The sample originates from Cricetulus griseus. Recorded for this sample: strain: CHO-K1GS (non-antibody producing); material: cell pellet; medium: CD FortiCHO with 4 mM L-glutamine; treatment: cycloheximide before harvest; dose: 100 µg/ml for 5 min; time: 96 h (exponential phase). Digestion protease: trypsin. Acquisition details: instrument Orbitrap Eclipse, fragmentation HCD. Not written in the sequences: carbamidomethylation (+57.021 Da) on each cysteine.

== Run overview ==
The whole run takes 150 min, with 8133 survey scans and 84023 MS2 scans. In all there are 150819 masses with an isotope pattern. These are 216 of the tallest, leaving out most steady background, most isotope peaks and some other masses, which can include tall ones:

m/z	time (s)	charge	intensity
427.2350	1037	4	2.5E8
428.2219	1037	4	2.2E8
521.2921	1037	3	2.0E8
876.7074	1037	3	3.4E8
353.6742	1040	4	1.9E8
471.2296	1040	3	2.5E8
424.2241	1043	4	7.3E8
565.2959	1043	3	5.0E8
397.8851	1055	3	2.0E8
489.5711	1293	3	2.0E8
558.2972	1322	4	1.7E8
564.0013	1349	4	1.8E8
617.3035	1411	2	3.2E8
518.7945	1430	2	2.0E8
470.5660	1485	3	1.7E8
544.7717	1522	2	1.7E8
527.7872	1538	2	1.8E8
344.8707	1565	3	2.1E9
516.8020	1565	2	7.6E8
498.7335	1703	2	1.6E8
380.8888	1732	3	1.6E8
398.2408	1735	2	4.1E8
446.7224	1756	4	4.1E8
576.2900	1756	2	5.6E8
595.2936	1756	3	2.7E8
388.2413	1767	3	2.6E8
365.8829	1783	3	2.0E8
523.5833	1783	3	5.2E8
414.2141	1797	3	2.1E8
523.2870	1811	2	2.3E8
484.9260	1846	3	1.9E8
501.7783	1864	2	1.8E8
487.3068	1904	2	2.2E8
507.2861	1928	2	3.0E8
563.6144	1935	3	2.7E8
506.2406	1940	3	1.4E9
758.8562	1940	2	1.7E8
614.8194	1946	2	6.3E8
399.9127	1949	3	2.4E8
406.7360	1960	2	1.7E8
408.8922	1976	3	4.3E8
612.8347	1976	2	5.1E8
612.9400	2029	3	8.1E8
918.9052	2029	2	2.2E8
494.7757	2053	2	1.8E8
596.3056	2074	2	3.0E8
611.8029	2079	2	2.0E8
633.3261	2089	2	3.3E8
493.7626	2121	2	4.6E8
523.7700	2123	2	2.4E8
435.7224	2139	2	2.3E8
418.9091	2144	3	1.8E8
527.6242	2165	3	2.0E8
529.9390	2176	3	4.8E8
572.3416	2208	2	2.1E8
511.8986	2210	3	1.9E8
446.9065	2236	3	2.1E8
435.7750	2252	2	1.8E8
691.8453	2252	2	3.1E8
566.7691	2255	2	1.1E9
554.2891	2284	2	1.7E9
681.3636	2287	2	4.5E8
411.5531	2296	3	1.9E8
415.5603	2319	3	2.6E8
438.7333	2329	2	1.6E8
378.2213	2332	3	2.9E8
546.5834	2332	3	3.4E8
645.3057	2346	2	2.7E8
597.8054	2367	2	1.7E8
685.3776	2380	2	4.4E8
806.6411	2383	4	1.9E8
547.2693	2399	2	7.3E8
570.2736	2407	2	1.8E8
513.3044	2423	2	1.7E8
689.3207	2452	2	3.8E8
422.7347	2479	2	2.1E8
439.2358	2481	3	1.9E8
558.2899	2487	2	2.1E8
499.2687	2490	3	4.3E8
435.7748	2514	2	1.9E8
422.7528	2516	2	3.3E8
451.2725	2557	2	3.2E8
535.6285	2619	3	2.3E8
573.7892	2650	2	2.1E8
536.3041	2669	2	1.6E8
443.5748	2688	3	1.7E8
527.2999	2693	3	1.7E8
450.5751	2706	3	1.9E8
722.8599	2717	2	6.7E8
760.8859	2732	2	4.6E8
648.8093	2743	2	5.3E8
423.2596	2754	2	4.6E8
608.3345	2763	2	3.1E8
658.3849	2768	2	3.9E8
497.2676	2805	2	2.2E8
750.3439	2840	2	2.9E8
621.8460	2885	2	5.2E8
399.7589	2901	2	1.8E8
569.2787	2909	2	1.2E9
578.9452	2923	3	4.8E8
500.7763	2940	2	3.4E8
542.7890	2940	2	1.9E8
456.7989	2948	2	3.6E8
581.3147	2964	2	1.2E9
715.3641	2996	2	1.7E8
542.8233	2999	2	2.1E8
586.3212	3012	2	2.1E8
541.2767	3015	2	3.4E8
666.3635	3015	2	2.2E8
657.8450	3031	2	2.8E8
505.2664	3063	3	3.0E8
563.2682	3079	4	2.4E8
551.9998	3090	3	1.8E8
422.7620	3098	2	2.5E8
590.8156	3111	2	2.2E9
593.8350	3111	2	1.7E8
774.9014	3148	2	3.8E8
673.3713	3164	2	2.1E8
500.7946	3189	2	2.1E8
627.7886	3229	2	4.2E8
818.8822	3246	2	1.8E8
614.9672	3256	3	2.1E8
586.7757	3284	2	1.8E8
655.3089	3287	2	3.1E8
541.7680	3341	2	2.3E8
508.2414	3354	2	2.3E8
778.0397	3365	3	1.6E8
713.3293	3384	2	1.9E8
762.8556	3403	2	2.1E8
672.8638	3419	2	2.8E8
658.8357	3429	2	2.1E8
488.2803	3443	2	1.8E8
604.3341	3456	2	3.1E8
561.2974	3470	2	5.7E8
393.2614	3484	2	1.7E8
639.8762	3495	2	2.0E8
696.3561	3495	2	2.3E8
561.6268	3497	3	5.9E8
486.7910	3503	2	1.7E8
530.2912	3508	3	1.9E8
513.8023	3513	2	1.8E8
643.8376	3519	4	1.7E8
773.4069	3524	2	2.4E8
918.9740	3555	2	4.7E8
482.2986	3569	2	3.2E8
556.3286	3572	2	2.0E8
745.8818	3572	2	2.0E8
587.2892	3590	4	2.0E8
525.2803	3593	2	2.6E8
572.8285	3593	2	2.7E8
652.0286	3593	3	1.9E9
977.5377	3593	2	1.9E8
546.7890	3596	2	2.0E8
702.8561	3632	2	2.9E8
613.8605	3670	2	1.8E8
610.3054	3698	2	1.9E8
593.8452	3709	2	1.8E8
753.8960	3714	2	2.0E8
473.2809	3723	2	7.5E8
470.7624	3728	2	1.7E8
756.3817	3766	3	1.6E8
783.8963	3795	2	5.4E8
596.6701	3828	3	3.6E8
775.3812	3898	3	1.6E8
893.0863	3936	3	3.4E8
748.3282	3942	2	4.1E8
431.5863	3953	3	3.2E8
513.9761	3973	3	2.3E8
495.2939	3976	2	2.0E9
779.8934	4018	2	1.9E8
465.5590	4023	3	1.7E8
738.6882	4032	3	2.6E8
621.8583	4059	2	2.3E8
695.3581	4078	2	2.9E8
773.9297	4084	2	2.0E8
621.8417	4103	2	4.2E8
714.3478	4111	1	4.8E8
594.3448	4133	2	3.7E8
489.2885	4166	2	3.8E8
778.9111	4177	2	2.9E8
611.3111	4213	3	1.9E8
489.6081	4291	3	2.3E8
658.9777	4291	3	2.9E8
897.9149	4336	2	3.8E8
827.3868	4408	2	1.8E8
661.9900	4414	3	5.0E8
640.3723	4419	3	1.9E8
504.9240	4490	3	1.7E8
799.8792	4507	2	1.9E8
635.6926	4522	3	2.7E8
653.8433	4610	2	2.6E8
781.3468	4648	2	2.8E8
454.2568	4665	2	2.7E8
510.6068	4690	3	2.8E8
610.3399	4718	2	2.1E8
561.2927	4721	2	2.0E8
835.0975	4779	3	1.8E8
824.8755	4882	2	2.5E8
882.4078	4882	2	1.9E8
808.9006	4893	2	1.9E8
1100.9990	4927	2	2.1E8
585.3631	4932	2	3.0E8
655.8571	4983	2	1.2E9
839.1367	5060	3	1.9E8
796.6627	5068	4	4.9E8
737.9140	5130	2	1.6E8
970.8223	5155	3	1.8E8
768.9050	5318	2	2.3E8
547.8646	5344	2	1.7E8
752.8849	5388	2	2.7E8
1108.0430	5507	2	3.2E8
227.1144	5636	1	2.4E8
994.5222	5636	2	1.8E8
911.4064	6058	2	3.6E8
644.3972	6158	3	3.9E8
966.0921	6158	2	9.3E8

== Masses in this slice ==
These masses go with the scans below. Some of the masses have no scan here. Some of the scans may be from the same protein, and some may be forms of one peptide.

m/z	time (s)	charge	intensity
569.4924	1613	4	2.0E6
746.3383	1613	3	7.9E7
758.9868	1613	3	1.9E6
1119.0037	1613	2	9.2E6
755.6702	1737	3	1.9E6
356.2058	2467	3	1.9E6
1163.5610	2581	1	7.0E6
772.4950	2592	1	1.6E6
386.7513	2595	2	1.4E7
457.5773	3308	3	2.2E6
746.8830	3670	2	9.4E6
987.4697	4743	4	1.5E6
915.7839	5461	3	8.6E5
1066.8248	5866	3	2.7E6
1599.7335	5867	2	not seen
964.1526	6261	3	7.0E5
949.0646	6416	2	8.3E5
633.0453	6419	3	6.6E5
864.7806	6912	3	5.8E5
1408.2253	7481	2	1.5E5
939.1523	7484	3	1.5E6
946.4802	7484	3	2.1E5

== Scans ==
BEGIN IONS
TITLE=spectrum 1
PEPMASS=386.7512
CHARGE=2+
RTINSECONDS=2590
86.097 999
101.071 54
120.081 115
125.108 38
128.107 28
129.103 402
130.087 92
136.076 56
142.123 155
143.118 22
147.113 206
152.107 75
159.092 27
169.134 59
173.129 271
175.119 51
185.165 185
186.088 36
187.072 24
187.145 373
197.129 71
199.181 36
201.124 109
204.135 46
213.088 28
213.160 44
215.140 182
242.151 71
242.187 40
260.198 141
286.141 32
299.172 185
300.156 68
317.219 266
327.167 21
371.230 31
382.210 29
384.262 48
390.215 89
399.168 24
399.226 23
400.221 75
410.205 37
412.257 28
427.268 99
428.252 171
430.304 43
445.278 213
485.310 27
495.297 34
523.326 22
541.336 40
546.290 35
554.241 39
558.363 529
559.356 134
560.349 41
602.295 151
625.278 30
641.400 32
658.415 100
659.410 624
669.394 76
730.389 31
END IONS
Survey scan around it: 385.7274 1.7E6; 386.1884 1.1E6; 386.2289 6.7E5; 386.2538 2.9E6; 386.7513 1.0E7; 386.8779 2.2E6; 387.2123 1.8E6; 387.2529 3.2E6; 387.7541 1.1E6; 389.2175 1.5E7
Possible sequences: {"LTIQGLK": "good"}
Matched peaks: L/I immonium at 86.10 | Q immonium at 101.07 | y1-H2O+ at 129.10 | y1-NH3+ at 130.09 | y1+ at 147.11 | int QG at 186.09 | a2+ at 187.15 | b2-H2O+ at 197.13 | b2+ at 215.14 | int IQ at 242.15 | y2-H2O+ at 242.19 | y2+ at 260.20 | int IQG at 299.17 | y3+ at 317.22 | int TIQG at 400.22 | int IQGL at 412.26 | y4-H2O+ at 427.27 | y4-NH3+ at 428.25 | y4+ at 445.28 | b5-H2O+ at 495.30 | y5-NH3+ at 541.34 | y5+ at 558.36 | y6-H2O+ at 641.40 | y6+ at 659.41

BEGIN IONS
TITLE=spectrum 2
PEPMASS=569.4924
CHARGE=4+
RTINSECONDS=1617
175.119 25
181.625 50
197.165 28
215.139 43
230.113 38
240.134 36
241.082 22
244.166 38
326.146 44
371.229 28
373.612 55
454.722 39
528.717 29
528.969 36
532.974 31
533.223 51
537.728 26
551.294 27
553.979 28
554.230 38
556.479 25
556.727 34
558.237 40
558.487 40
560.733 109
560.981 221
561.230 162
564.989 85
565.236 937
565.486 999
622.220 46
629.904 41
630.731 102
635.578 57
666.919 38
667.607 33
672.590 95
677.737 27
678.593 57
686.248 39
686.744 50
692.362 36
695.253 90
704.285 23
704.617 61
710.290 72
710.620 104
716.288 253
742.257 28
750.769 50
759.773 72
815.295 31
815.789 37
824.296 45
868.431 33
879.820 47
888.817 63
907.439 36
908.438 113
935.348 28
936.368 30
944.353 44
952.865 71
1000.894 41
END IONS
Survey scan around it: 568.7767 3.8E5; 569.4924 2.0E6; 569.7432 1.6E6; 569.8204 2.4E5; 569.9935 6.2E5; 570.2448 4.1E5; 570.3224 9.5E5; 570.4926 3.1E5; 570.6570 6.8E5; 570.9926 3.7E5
Possible sequences: no reliable match

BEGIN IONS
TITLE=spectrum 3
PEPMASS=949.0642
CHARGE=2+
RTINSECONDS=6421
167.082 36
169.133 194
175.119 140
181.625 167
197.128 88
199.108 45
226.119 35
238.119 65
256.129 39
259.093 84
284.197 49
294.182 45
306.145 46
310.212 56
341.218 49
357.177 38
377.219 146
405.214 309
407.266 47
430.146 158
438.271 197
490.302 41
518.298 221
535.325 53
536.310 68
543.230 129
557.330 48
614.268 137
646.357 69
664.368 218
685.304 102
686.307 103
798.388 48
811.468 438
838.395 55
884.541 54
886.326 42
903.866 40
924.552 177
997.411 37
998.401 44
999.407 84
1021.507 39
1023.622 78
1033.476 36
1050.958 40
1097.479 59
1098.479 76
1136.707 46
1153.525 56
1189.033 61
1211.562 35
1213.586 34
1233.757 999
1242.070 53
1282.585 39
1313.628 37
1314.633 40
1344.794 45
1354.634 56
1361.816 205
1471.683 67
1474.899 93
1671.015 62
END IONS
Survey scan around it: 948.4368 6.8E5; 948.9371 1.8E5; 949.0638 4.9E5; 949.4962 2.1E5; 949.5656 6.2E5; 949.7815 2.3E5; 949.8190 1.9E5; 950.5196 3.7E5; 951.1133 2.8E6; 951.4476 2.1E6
Possible sequences: {"EPPVLQPLVLPPELSIR": "firm"}
Protein: Phosphoribosylformylglycinamidine synthase (Pfas, A0A8C2QDY9)
Matched peaks: int PV-CO at 169.13 | y1+ at 175.12 | int PV at 197.13 | a2+ at 199.11 | int QP at 226.12 | int PPV at 294.18 | b3-H2O+ at 306.15 | int PVL at 310.21 | int VLQ at 341.22 | b4-H2O+ at 405.21 | int PPVL at 407.27 | int PVLQ at 438.27 | b5-H2O+ at 518.30 | int PPVLQ at 535.33 | b5+ at 536.31 | b6-H2O+ at 646.36 | b6+ at 664.37 | y7+ at 811.47 | y16++ at 884.54 | y8+ at 924.55 | y9+ at 1023.62 | y10+ at 1136.71 | y11+ at 1233.76 | y12-NH3+ at 1344.79 | y12+ at 1361.82 | y13+ at 1474.90 | y15+ at 1671.02

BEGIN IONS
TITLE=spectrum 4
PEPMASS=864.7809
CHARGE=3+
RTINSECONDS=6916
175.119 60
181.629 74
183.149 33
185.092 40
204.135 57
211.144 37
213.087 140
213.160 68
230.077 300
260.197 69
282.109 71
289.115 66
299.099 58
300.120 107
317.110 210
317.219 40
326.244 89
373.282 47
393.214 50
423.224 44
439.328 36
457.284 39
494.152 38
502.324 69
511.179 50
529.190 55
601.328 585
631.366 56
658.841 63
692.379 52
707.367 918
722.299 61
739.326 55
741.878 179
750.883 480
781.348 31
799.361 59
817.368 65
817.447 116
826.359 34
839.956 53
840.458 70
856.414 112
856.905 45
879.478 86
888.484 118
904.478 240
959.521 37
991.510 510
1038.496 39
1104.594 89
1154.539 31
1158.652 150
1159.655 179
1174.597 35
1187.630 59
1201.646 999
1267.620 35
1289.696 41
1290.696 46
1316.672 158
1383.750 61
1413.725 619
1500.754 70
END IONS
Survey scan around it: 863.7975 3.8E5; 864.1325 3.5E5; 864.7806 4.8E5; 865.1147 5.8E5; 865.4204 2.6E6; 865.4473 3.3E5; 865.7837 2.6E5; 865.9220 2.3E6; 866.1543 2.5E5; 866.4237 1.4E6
Possible sequences: {"SGQGDASLTPPPTPVDLELDWVLGK": "good"}
Protein: Phosphoribosylformylglycinamidine synthase (Pfas, A0A8C2QDY9)
Matched peaks: y2+ at 204.14 | y3+ at 317.22 | y12++ at 692.38 | b9-H2O+ at 799.36 | b9+ at 817.37 | y15++ at 839.96 | y15++ isotope at 840.46 | y16-H2O++ at 879.48 | y16++ at 888.48 | y8+ at 959.52 | y10+ at 1187.63 | y12+ at 1383.75
Apparently also in the isolation window: DNSPDPLSSWEELLK/2 at m/z 865.42, with b2+ at 230.08 | y2+ at 260.20 | b3+ at 317.11 | y3+ at 373.28 | y4+ at 502.32 | b5+ at 529.19 | y5+ at 631.37 | b7+ at 739.33 | y6+ at 817.45 | b8+ at 826.36 | y7+ at 904.48 | y8+ at 991.51 | y9+ at 1104.59 | y10+ at 1201.65 | y11+ at 1316.67 | y12+ at 1413.73 | y13+ at 1500.75

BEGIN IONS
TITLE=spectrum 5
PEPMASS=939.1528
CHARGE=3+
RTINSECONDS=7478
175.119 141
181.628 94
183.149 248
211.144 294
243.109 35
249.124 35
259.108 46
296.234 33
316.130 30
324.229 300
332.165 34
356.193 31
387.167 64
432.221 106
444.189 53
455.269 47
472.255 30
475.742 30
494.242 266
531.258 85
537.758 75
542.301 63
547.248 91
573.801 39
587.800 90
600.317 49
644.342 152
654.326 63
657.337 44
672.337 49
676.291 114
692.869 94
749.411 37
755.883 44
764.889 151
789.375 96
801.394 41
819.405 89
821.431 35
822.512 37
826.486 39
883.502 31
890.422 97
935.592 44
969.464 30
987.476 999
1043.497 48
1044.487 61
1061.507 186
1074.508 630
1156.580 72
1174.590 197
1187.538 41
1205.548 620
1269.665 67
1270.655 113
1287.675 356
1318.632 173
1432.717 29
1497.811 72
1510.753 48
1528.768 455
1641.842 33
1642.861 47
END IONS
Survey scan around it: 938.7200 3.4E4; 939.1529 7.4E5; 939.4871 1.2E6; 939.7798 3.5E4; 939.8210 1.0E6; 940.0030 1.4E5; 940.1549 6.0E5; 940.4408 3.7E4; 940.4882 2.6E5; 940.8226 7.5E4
Possible sequences: {"EFGAGPLFNQILPLLMSPTLEDQER": "firm"}
Protein: Splicing factor 3B subunit 1 (Sf3b1, G3HL16)
Matched peaks: y1+ at 175.12 | int PL-CO at 183.15 | int PL at 211.14 | int NQ at 243.11 | a2+ at 249.12 | b2-H2O+ at 259.11 | b3-H2O+ at 316.13 | int ILP at 324.23 | int LMS at 332.17 | int NQI at 356.19 | b4-H2O+ at 387.17 | y3+ at 432.22 | b5-H2O+ at 444.19 | int PLLM at 455.27 | int PLFN at 472.26 | y8++ at 494.24 | y9++ at 537.76 | int PLLMS at 542.30 | y4+ at 547.25 | int PLFNQ at 600.32 | a7+ at 644.34 | b7-H2O+ at 654.33 | b7+ at 672.34 | y5+ at 676.29 | y13-H2O++ at 755.88 | y13++ at 764.89 | y6+ at 789.38 | b8-H2O+ at 801.39 | b8+ at 819.41 | y14++ at 821.43 | y7+ at 890.42 | y8-H2O+ at 969.46 | y8+ at 987.48 | b10-H2O+ at 1043.50 | b10-NH3+ at 1044.49 | b10+ at 1061.51 | y9+ at 1074.51 | b11-H2O+ at 1156.58 | b11+ at 1174.59 | y10-H2O+ at 1187.54 | y10+ at 1205.55 | b12-H2O+ at 1269.67 | b12-NH3+ at 1270.66 | b12+ at 1287.68 | y11+ at 1318.63 | b14+ at 1497.81 | y13-H2O+ at 1510.75 | y13+ at 1528.77 | y14+ at 1641.84

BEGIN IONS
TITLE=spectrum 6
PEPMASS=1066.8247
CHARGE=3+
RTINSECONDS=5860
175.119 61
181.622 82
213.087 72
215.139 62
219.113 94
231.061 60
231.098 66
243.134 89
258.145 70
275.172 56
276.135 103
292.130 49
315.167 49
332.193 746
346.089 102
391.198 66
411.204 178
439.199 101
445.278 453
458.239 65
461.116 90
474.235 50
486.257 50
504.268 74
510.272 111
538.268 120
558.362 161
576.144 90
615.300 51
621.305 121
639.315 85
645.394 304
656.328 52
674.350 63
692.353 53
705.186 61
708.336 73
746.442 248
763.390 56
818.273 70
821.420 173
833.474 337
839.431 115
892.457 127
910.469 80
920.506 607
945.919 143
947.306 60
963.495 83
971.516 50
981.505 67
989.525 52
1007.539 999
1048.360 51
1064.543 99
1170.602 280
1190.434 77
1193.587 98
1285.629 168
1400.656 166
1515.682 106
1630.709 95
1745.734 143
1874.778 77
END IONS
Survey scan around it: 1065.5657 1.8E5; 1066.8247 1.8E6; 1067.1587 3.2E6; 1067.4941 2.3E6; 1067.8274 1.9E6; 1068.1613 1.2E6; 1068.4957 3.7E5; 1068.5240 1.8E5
Possible sequences: {"FAGYVTSIAATELEDDDDDYSSSTSLLGQK": "firm"}
Protein: Splicing factor 3B subunit 1 (Sf3b1, G3HL16)
Matched peaks: int TE-H2O at 213.09 | int EL-CO at 215.14 | b2+ at 219.11 | int DD at 231.06 | int TE at 231.10 | int EL at 243.13 | y2-NH3+ at 258.15 | y2+ at 275.17 | b3+ at 276.14 | int AGY at 292.13 | y3-NH3+ at 315.17 | y3+ at 332.19 | int DDD at 346.09 | int AGYV at 391.20 | a4+ at 411.20 | b4+ at 439.20 | y4+ at 445.28 | int DDDD at 461.12 | y10++ at 504.27 | a5+ at 510.27 | b5+ at 538.27 | y5+ at 558.36 | b6-H2O+ at 621.31 | b6+ at 639.32 | y6+ at 645.39 | b7-H2O+ at 708.34 | y7+ at 746.44 | b8-H2O+ at 821.42 | y8+ at 833.47 | b8+ at 839.43 | b9-H2O+ at 892.46 | b9+ at 910.47 | y9+ at 920.51 | b10-H2O+ at 963.50 | b10+ at 981.51 | y10-H2O+ at 989.53 | y10+ at 1007.54 | b11-H2O+ at 1064.54 | y11+ at 1170.60 | b12-H2O+ at 1193.59 | y12+ at 1285.63 | y13+ at 1400.66 | y14+ at 1515.68 | y15+ at 1630.71 | y16+ at 1745.73 | y17+ at 1874.78

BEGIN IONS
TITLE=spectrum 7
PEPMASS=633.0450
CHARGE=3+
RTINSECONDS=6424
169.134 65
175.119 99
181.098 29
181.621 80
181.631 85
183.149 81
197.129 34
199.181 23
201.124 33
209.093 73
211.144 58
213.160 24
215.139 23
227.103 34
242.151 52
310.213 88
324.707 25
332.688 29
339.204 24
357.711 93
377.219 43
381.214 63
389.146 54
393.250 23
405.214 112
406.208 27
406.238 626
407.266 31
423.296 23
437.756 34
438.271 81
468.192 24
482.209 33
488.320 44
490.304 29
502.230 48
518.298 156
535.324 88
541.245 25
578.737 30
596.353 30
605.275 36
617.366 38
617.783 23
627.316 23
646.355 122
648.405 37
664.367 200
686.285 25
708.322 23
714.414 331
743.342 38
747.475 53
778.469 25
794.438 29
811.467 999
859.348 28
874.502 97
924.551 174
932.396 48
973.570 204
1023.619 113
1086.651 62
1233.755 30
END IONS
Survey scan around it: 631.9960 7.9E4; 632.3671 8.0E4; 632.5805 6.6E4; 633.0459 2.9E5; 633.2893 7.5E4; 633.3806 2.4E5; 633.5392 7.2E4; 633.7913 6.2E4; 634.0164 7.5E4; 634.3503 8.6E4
The same neutral mass as scan 3, in a different charge state and at about the same time. The peaks in common include that scan's b6+, y1+, y7+, y8+, y9+ and y11+.
Possible sequences: {"EPPVLQPLVLPPELSIR": "firm"}
Protein: Phosphoribosylformylglycinamidine synthase (Pfas, A0A8C2QDY9)
Matched peaks: int PV-CO at 169.13 | y1+ at 175.12 | int PL-CO at 183.15 | int PV at 197.13 | int LS at 201.12 | b2-H2O+ at 209.09 | int PL at 211.14 | int VL at 213.16 | b2+ at 227.10 | int LQ at 242.15 | int PVL at 310.21 | int LQP at 339.20 | y6++ at 357.71 | b4-H2O+ at 405.21 | y7++ at 406.24 | int PPVL at 407.27 | int PLVL at 423.30 | int PVLQ at 438.27 | y4+ at 488.32 | b5-H2O+ at 518.30 | int PPVLQ at 535.32 | y5+ at 617.37 | b6-H2O+ at 646.36 | int PVLQPL at 648.41 | b6+ at 664.37 | y6+ at 714.41 | y7-NH3+ at 794.44 | y7+ at 811.47 | b8+ at 874.50 | y8+ at 924.55 | b9+ at 973.57 | y9+ at 1023.62 | b10+ at 1086.65 | y11+ at 1233.76

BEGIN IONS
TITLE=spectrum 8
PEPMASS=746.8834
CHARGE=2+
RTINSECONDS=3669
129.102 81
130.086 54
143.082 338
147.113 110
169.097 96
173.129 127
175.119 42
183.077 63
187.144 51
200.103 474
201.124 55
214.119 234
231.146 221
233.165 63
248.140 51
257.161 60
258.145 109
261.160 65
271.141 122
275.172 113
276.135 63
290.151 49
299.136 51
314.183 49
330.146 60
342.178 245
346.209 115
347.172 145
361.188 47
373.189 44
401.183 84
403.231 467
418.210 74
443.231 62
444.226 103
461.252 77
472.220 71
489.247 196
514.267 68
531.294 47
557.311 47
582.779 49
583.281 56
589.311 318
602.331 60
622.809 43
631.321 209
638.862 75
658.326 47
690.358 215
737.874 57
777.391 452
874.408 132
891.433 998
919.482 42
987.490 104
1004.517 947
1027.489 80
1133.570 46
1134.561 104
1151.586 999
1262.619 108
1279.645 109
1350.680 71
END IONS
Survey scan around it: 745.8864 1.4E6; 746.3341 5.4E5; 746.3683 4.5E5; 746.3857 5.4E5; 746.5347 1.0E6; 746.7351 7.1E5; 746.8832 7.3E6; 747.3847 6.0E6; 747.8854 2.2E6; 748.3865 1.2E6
Possible sequences: {"AAAQFLNSTWGAQK": "firm"}
Protein: Nucleolar protein 7 (Nol7, A0A3L7GNY6)
Matched peaks: y1-H2O+ at 129.10 | y1-NH3+ at 130.09 | b2+ at 143.08 | y1+ at 147.11 | int AQ at 200.10 | b3+ at 214.12 | int FL-CO at 233.17 | int QF-CO at 248.14 | y2-H2O+ at 257.16 | y2-NH3+ at 258.15 | int FL at 261.16 | int AAQ at 271.14 | y2+ at 275.17 | int QF at 276.14 | a4+ at 314.18 | b4+ at 342.18 | y3+ at 346.21 | int AQF at 347.17 | y4+ at 403.23 | int AAQF at 418.21 | a5+ at 461.25 | b5-NH3+ at 472.22 | b5+ at 489.25 | y5+ at 589.31 | b6+ at 602.33 | y11-H2O++ at 631.32 | y6+ at 690.36 | prec-H2O++ at 737.87 | y7+ at 777.39 | y8-NH3+ at 874.41 | y8+ at 891.43 | y9-NH3+ at 987.49 | y9+ at 1004.52 | y10-H2O+ at 1133.57 | y10-NH3+ at 1134.56 | y10+ at 1151.59 | y11-NH3+ at 1262.62 | y11+ at 1279.65 | y12+ at 1350.68

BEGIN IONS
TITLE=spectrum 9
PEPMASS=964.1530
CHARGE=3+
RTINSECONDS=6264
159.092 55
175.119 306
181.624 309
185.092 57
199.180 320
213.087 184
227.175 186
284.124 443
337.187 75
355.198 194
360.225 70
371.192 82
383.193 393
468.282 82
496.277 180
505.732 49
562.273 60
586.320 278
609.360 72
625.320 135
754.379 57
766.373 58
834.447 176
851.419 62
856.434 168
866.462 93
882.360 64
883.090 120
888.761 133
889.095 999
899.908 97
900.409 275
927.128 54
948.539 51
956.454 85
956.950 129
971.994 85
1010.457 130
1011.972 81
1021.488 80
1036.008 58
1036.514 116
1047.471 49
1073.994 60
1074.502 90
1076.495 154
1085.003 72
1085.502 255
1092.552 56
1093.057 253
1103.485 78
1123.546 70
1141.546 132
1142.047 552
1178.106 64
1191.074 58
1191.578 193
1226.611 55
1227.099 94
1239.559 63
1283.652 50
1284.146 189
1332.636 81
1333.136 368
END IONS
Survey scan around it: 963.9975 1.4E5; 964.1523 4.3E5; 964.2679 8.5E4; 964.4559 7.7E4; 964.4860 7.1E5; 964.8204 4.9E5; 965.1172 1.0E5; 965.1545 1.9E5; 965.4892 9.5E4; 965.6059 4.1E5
Possible sequences: {"LLPDAVLEQLTTASEADIKES[+79.9663]PENVK": "good"}
Protein: Nucleolar protein 7 (Nol7, A0A3L7GNY6)
Matched peaks: a2+ at 199.18 | b2+ at 227.18 | int PDA at 284.12 | y3+ at 360.23 | int LEQ at 371.19 | int PDAV at 383.19 | int PDAVL at 496.28 | y8++ at 505.73 | y9++ at 562.27 | y5+ at 586.32 | b6+ at 609.36 | int PDAVLE at 625.32 | y7+ at 882.36 | y24+++ at 888.76 | y16++ at 899.91 | y17++ at 956.45 | y17++ isotope at 956.95 | y8+ at 1010.46 | y18-NH3++ at 1011.97 | y19-H3PO4++ at 1036.01 | y19-H3PO4++ isotope at 1036.51 | y19-NH3++ at 1076.50 | y19++ at 1085.00 | y20-H3PO4++ at 1092.55 | y9+ at 1123.55 | y20++ at 1141.55 | y21++ at 1191.07 | y24-H3PO4++ at 1283.65 | y24++ at 1332.64

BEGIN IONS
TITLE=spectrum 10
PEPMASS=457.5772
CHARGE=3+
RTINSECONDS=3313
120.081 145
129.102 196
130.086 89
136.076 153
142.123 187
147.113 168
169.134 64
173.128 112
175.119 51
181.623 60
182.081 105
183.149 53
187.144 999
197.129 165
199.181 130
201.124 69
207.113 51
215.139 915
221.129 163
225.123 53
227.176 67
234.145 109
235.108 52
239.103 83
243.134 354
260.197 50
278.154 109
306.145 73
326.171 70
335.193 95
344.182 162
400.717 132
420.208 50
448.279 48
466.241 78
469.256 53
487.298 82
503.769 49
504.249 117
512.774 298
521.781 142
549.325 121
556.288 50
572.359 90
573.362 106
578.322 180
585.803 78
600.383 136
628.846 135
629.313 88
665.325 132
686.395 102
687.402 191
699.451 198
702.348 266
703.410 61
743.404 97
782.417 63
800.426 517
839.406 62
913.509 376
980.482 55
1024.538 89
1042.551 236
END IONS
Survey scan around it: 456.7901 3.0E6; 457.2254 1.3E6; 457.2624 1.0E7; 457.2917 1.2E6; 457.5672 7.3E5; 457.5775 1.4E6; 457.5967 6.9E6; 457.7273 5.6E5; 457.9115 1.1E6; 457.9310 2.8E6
Possible sequences: {"LSFALHPTPEMK": "firm"}
Protein: Phosphoribosylformylglycinamidine synthase (Pfas, A0A8C2QDY9)
Matched peaks: F immonium at 120.08 | y1-H2O+ at 129.10 | y1-NH3+ at 130.09 | y1+ at 147.11 | a2+ at 173.13 | b2+ at 201.12 | y2+ at 278.15 | b6++ at 335.19 | y7++ at 420.21 | y4+ at 504.25 | y10++ at 585.80 | y11++ at 629.31 | y6+ at 702.35 | y7+ at 839.41
Apparently also in the isolation window: ITLELGGHTLTSK/3 at m/z 457.26, with b2+ at 215.14 | y2+ at 234.15 | y4+ at 448.28 | y5+ at 549.33 | y7+ at 743.40 | y8+ at 800.43 | y9+ at 913.51 | y10+ at 1042.55

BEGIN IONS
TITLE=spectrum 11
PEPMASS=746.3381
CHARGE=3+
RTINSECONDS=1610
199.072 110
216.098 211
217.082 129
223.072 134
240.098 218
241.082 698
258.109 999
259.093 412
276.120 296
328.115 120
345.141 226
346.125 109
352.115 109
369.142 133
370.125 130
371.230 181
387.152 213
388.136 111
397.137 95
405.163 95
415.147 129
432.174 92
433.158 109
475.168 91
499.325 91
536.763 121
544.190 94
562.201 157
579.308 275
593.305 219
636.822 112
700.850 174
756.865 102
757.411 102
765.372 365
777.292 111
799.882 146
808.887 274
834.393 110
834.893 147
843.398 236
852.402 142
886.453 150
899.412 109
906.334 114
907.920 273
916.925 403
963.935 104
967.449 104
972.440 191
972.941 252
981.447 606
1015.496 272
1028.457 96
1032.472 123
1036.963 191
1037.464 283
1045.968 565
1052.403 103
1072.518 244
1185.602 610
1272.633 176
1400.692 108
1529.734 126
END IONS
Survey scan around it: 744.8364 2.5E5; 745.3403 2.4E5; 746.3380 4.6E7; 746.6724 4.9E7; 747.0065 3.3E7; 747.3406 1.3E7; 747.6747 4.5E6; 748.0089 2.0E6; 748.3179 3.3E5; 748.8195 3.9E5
Possible sequences: {"KLEKEEEEGISQESSEEEQ": "firm"}
Protein: High mobility group protein HMG-I/HMG-Y (HMGA1, Q9QXP3)
Matched peaks: int ES-H2O at 199.07 | int SQ at 216.10 | int ES at 217.08 | y2-H2O+ at 258.11 | y2-NH3+ at 259.09 | y2+ at 276.12 | int SEE-H2O at 328.12 | int SQE at 345.14 | int SEE at 346.13 | b3+ at 371.23 | y3-H2O+ at 387.15 | y3-NH3+ at 388.14 | y3+ at 405.16 | int SQES at 432.17 | int ESSE at 433.16 | int SEEE at 475.17 | b4+ at 499.33 | b9++ at 536.76 | b10++ at 593.31 | b11++ at 636.82 | b12++ at 700.85 | b13-NH3++ at 756.87 | b6+ at 757.41 | b13++ at 765.37 | b14-H2O++ at 799.88 | b14++ at 808.89 | b15-H2O++ at 843.40 | b15++ at 852.40 | b7+ at 886.45 | b16-H2O++ at 907.92 | b16++ at 916.93 | b17-H2O++ at 972.44 | b17-NH3++ at 972.94 | b17++ at 981.45 | b8+ at 1015.50 | b18-H2O++ at 1036.96 | b18-NH3++ at 1037.46 | b18++ at 1045.97 | y9+ at 1052.40 | b9+ at 1072.52 | b10+ at 1185.60 | b11+ at 1272.63 | b12+ at 1400.69 | b13+ at 1529.73

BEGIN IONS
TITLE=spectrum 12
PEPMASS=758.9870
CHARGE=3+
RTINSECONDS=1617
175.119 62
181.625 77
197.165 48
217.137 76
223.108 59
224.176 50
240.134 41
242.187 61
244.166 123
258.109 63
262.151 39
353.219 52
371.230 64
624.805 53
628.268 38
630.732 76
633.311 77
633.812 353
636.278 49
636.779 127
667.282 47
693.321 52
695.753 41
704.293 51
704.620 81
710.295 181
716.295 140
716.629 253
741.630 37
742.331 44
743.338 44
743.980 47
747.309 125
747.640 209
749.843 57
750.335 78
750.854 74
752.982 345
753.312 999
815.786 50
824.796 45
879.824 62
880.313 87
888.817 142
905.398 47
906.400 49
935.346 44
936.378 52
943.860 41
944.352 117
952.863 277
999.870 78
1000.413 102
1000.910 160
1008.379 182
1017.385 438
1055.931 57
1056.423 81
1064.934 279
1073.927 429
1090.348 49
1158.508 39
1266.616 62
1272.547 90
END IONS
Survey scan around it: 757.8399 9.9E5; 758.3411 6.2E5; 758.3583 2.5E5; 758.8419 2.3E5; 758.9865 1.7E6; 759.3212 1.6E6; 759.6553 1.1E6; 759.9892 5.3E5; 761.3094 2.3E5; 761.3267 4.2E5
Possible sequences: {"KLEKEEEEGISQESSEEEQ with a calcium ion in place of two protons (+37.947 Da); the site is not settled": "tentative"}
Protein: High mobility group protein HMG-I/HMG-Y (HMGA1, Q9QXP3), if the peptide is right
Matched peaks: b2-H2O+ at 224.18 | b2+ at 242.19 | y2-H2O+ at 258.11 | b3-H2O+ at 353.22 | b3+ at 371.23 | prec-H2O+++ at 752.98 | prec-NH3+++ at 753.31 | y16-H2O++ at 943.86 | y16-NH3++ at 944.35 | y16++ at 952.86 | b17++ at 1000.41 | b17++ isotope at 1000.91 | y17-H2O++ at 1008.38 | y17++ at 1017.39 | b18-H2O++ at 1055.93 | b18-NH3++ at 1056.42 | b18++ at 1064.93 | y18++ at 1073.93 | y9+ at 1090.35

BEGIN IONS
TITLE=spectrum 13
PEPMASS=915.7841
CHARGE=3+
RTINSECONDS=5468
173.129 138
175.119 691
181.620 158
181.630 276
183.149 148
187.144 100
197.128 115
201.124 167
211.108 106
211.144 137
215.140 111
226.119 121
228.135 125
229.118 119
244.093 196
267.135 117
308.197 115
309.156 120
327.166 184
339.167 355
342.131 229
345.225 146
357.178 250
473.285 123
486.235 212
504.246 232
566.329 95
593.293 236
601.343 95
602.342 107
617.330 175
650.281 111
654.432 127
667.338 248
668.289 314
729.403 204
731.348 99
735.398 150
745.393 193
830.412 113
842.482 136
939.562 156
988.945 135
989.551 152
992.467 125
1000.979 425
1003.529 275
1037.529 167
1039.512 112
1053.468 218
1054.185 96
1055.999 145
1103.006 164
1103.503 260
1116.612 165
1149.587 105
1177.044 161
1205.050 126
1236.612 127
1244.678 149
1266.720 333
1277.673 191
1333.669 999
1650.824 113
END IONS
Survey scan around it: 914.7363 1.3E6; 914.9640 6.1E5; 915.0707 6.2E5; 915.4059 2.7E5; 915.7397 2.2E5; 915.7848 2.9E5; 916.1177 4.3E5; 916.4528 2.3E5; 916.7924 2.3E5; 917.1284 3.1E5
Possible sequences: {"EVQFLQPEDPTQPSCFLQQQGLR": "firm"}
Protein: Phosphoribosylformylglycinamidine synthase (Pfas, A0A8C2QDY9)
Matched peaks: y1+ at 175.12 | a2+ at 201.12 | b2-H2O+ at 211.11 | int QP at 226.12 | int VQ at 228.14 | b2+ at 229.12 | int PTQ-H2O at 309.16 | int PTQ at 327.17 | b3-H2O+ at 339.17 | int PED at 342.13 | y3+ at 345.23 | b3+ at 357.18 | y4+ at 473.29 | b4-H2O+ at 486.24 | b4+ at 504.25 | y5+ at 601.34 | b5+ at 617.33 | y11++ at 667.34 | int PEDPTQ at 668.29 | y6+ at 729.40 | b6+ at 745.39 | y14++ at 830.41 | y7+ at 842.48 | y8+ at 989.55 | y17-NH3++ at 992.47 | y17++ at 1000.98 | y18-H2O++ at 1056.00 | y9+ at 1149.59 | y10+ at 1236.61 | y11+ at 1333.67

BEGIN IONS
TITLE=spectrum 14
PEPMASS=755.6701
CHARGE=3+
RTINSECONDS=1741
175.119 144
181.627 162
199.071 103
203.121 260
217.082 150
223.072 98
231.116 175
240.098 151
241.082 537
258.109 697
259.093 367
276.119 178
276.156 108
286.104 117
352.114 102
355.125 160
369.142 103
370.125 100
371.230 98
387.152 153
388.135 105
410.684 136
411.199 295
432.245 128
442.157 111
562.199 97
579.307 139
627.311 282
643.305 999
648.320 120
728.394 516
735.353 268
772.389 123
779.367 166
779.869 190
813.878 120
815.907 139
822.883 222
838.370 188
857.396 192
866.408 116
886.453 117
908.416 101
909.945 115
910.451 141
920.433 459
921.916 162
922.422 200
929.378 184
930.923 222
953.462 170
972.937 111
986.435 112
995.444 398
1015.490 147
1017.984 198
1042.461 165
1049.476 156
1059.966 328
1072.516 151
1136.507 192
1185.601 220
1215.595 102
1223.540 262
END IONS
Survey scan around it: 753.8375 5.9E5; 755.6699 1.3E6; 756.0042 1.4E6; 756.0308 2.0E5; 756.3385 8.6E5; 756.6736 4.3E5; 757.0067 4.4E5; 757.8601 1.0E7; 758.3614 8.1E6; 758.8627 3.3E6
Compared with scan 11, the neutral mass is about 28.00 Da heavier. Shared peaks include scan 11's b3+, b7+, b8+, b9+, b10+ and y2+. Moved by the same mass, divided by the ion's charge: scan 11's b13++ to 779.37, b14++ to 822.88, b15++ to 866.41, b16++ to 930.92, b17++ to 995.44.
Possible sequences: {"KLEKEEEEGIS[+27.9949]QESSEEEQ": "fair", "KLEKEEEEGISQES[+27.9949]SEEEQ": "speculative"}
These differ only in where the modification sits.
Protein: High mobility group protein HMG-I/HMG-Y (HMGA1, Q9QXP3)
Matched peaks under the best match: y2-H2O+ at 258.11 | y2-NH3+ at 259.09 | y2+ at 276.12 | b3+ at 371.23 | y3-H2O+ at 387.15 | y3-NH3+ at 388.14 | b13++ at 779.37 | b13++ isotope at 779.87 | b14-H2O++ at 813.88 | b14++ at 822.88 | b15-H2O++ at 857.40 | b15++ at 866.41 | b7+ at 886.45 | b16-H2O++ at 921.92 | b16-H2O++ isotope at 922.42 | b16++ at 930.92 | b17-H2O++ at 986.44 | b17++ at 995.44 | b8+ at 1015.49 | b18++ at 1059.97 | b9+ at 1072.52 | b10+ at 1185.60

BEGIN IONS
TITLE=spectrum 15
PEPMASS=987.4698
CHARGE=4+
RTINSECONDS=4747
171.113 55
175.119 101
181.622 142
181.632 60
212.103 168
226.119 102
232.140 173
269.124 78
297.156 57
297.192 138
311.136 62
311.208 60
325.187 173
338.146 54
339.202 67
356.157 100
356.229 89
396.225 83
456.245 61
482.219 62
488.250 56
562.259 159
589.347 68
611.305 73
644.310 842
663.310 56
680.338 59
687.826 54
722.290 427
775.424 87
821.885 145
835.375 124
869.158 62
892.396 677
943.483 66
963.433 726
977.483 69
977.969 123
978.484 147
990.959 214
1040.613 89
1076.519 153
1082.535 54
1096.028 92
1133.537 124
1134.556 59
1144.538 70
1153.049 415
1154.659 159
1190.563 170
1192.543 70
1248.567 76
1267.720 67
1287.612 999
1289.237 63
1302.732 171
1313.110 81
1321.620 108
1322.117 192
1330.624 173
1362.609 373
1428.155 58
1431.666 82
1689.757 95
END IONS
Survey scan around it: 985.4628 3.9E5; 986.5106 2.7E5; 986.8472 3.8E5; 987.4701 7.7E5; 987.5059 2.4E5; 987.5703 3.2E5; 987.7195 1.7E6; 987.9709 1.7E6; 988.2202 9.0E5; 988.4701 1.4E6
Possible sequences: {"GLAPLHWADDDGNPTEKYPLNPNGSPGGIAGICSQDGR": "firm"}
Protein: Phosphoribosylformylglycinamidine synthase (Pfas, A0A8C2QDY9)
Matched peaks: b2+ at 171.11 | y1+ at 175.12 | int NP at 212.10 | y2+ at 232.14 | int GNP at 269.12 | a4+ at 311.21 | int PLN at 325.19 | b4+ at 339.20 | int PNGS at 356.16 | int PGGIA at 396.23 | int PTEK at 456.25 | y9++ at 482.22 | int YPLN at 488.25 | y5+ at 562.26 | b6+ at 589.35 | y13++ at 644.31 | y14++ at 687.83 | y6+ at 722.29 | b7+ at 775.42 | y17++ at 821.89 | y7+ at 835.38 | y8+ at 892.40 | b9-H2O+ at 943.48 | y9+ at 963.43 | b18++ at 990.96 | b10+ at 1076.52 | b20++ at 1096.03 | y11+ at 1133.54 | b21-NH3++ at 1144.54 | b21++ at 1153.05 | y12+ at 1190.56 | b12+ at 1248.57 | y13+ at 1287.61 | b25-H2O++ at 1321.62 | b25-NH3++ at 1322.12 | b25++ at 1330.62 | b13+ at 1362.61 | y15+ at 1431.67 | b16+ at 1689.76

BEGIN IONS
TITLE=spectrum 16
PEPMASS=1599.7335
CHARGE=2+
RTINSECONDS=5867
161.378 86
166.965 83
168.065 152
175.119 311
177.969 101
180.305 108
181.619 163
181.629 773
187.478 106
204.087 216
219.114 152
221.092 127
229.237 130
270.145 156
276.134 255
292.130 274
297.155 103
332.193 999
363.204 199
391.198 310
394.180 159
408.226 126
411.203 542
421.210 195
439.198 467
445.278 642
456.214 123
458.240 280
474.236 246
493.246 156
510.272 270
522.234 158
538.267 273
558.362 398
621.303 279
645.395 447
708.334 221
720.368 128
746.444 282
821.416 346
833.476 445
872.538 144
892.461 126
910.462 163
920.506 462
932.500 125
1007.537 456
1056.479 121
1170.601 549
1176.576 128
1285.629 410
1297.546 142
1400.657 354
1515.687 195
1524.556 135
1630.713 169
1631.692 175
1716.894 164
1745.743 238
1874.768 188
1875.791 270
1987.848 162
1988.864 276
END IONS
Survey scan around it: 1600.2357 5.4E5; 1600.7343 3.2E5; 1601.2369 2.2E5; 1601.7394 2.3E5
Same neutral mass as scan 6, at another charge and at about the same time. Recurring here: scan 6's y10+, y11+, y12+, y13+, y14+, y15+, y16+ and y17+.
Possible sequences: {"FAGYVTSIAATELEDDDDDYSSSTSLLGQK": "firm"}
Protein: Splicing factor 3B subunit 1 (Sf3b1, G3HL16)
Matched peaks: b2+ at 219.11 | int GY at 221.09 | b3+ at 276.13 | int AGY at 292.13 | y3+ at 332.19 | int AGYV at 391.20 | a4+ at 411.20 | int GYVT at 421.21 | b4+ at 439.20 | y4+ at 445.28 | a5+ at 510.27 | b5+ at 538.27 | y5+ at 558.36 | b6-H2O+ at 621.30 | y6+ at 645.40 | b7-H2O+ at 708.33 | y7+ at 746.44 | b8-H2O+ at 821.42 | y8+ at 833.48 | b9-H2O+ at 892.46 | b9+ at 910.46 | y9+ at 920.51 | y10+ at 1007.54 | y11+ at 1170.60 | y12+ at 1285.63 | y13+ at 1400.66 | y14+ at 1515.69 | y15+ at 1630.71 | y16+ at 1745.74 | y17+ at 1874.77 | y18+ at 1987.85 | y18+ isotope at 1988.86

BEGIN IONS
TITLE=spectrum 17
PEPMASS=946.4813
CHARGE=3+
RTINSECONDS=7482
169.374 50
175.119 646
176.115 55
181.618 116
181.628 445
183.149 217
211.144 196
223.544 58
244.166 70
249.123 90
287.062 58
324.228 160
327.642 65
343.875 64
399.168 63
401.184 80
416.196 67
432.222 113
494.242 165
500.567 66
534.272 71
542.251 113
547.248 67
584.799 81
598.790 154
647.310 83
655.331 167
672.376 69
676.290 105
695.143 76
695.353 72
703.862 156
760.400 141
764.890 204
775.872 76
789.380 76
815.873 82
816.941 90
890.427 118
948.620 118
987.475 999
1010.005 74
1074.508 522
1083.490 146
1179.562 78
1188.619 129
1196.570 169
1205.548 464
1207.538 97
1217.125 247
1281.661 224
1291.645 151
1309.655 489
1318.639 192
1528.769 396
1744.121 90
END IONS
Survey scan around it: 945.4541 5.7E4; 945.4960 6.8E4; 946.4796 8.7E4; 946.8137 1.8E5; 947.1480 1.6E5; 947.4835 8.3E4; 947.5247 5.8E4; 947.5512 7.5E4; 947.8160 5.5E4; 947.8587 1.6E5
Possible sequences: no confident match

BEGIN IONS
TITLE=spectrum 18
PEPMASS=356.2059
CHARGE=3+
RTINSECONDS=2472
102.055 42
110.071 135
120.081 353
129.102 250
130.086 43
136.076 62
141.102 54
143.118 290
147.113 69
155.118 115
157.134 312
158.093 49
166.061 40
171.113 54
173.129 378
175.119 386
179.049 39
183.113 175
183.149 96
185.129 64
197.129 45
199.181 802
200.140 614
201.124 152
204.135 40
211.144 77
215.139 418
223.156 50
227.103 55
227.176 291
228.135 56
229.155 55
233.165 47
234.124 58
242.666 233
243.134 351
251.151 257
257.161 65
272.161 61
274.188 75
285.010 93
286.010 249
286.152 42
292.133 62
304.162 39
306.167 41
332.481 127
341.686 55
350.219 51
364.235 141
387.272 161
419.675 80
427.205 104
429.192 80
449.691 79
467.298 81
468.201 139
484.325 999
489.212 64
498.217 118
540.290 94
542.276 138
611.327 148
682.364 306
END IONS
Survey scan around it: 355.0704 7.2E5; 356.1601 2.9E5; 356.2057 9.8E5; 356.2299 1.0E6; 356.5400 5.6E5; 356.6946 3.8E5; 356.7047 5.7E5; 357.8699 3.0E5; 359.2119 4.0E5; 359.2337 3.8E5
Possible sequences: {"AISLAALHDR": "firm"}
Protein: Phosphoribosylformylglycinamidine synthase (Pfas, A0A8C2QDY9)
Matched peaks: H immonium at 110.07 | a2+ at 157.13 | y1-NH3+ at 158.09 | y1+ at 175.12 | b2+ at 185.13 | b3+ at 272.16 | y5++ at 306.17 | y6++ at 341.69 | y3+ at 427.21 | y4+ at 540.29 | y5+ at 611.33 | y6+ at 682.36

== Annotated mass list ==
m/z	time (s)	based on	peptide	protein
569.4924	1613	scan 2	unknown	-
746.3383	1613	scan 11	KLEKEEEEGISQESSEEEQ	HMGA1
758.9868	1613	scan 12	KLEKEEEEGISQESSEEEQ, carrying a calcium ion in place of two protons (+37.947 Da) at an undetermined site (only a guess)	HMGA1, if the peptide is right
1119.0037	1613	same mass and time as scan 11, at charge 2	KLEKEEEEGISQESSEEEQ	HMGA1
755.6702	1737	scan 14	KLEKEEEEGIS[+27.9949]QESSEEEQ (site uncertain)	HMGA1
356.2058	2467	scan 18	AISLAALHDR	Pfas
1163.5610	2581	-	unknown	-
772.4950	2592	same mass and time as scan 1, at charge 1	LTIQGLK	-
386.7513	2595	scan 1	LTIQGLK	-
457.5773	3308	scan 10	LSFALHPTPEMK	Pfas
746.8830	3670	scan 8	AAAQFLNSTWGAQK	Nol7
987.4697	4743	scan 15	GLAPLHWADDDGNPTEKYPLNPNGSPGGIAGICSQDGR	Pfas
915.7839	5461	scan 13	EVQFLQPEDPTQPSCFLQQQGLR	Pfas
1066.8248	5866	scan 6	FAGYVTSIAATELEDDDDDYSSSTSLLGQK	Sf3b1
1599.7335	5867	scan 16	FAGYVTSIAATELEDDDDDYSSSTSLLGQK	Sf3b1
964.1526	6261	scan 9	LLPDAVLEQLTTASEADIKES[+79.9663]PENVK	Nol7
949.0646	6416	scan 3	EPPVLQPLVLPPELSIR	Pfas
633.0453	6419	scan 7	EPPVLQPLVLPPELSIR	Pfas
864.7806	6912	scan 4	SGQGDASLTPPPTPVDLELDWVLGK	Pfas
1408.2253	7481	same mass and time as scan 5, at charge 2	EFGAGPLFNQILPLLMSPTLEDQER	Sf3b1
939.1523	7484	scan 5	EFGAGPLFNQILPLLMSPTLEDQER	Sf3b1
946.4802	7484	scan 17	unknown	-

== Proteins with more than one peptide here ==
- Scans 3, 4, 7, 10, 13, 15 and 18: 6 peptides of Phosphoribosylformylglycinamidine synthase (Pfas, A0A8C2QDY9). These scans cover residues 127-148, 280-302, 611-635, 646-662 and 1253-1290 of its 1338 residues.
- Scans 5, 6 and 16: 2 peptides of Splicing factor 3B subunit 1 (Sf3b1, G3HL16). These scans cover residues 51-80 and 525-549 of its 1304 residues.
- Scans 8 and 9: 2 peptides of Nucleolar protein 7 (Nol7, A0A3L7GNY6). These scans cover residues 109-134 and 219-232 of its 254 residues.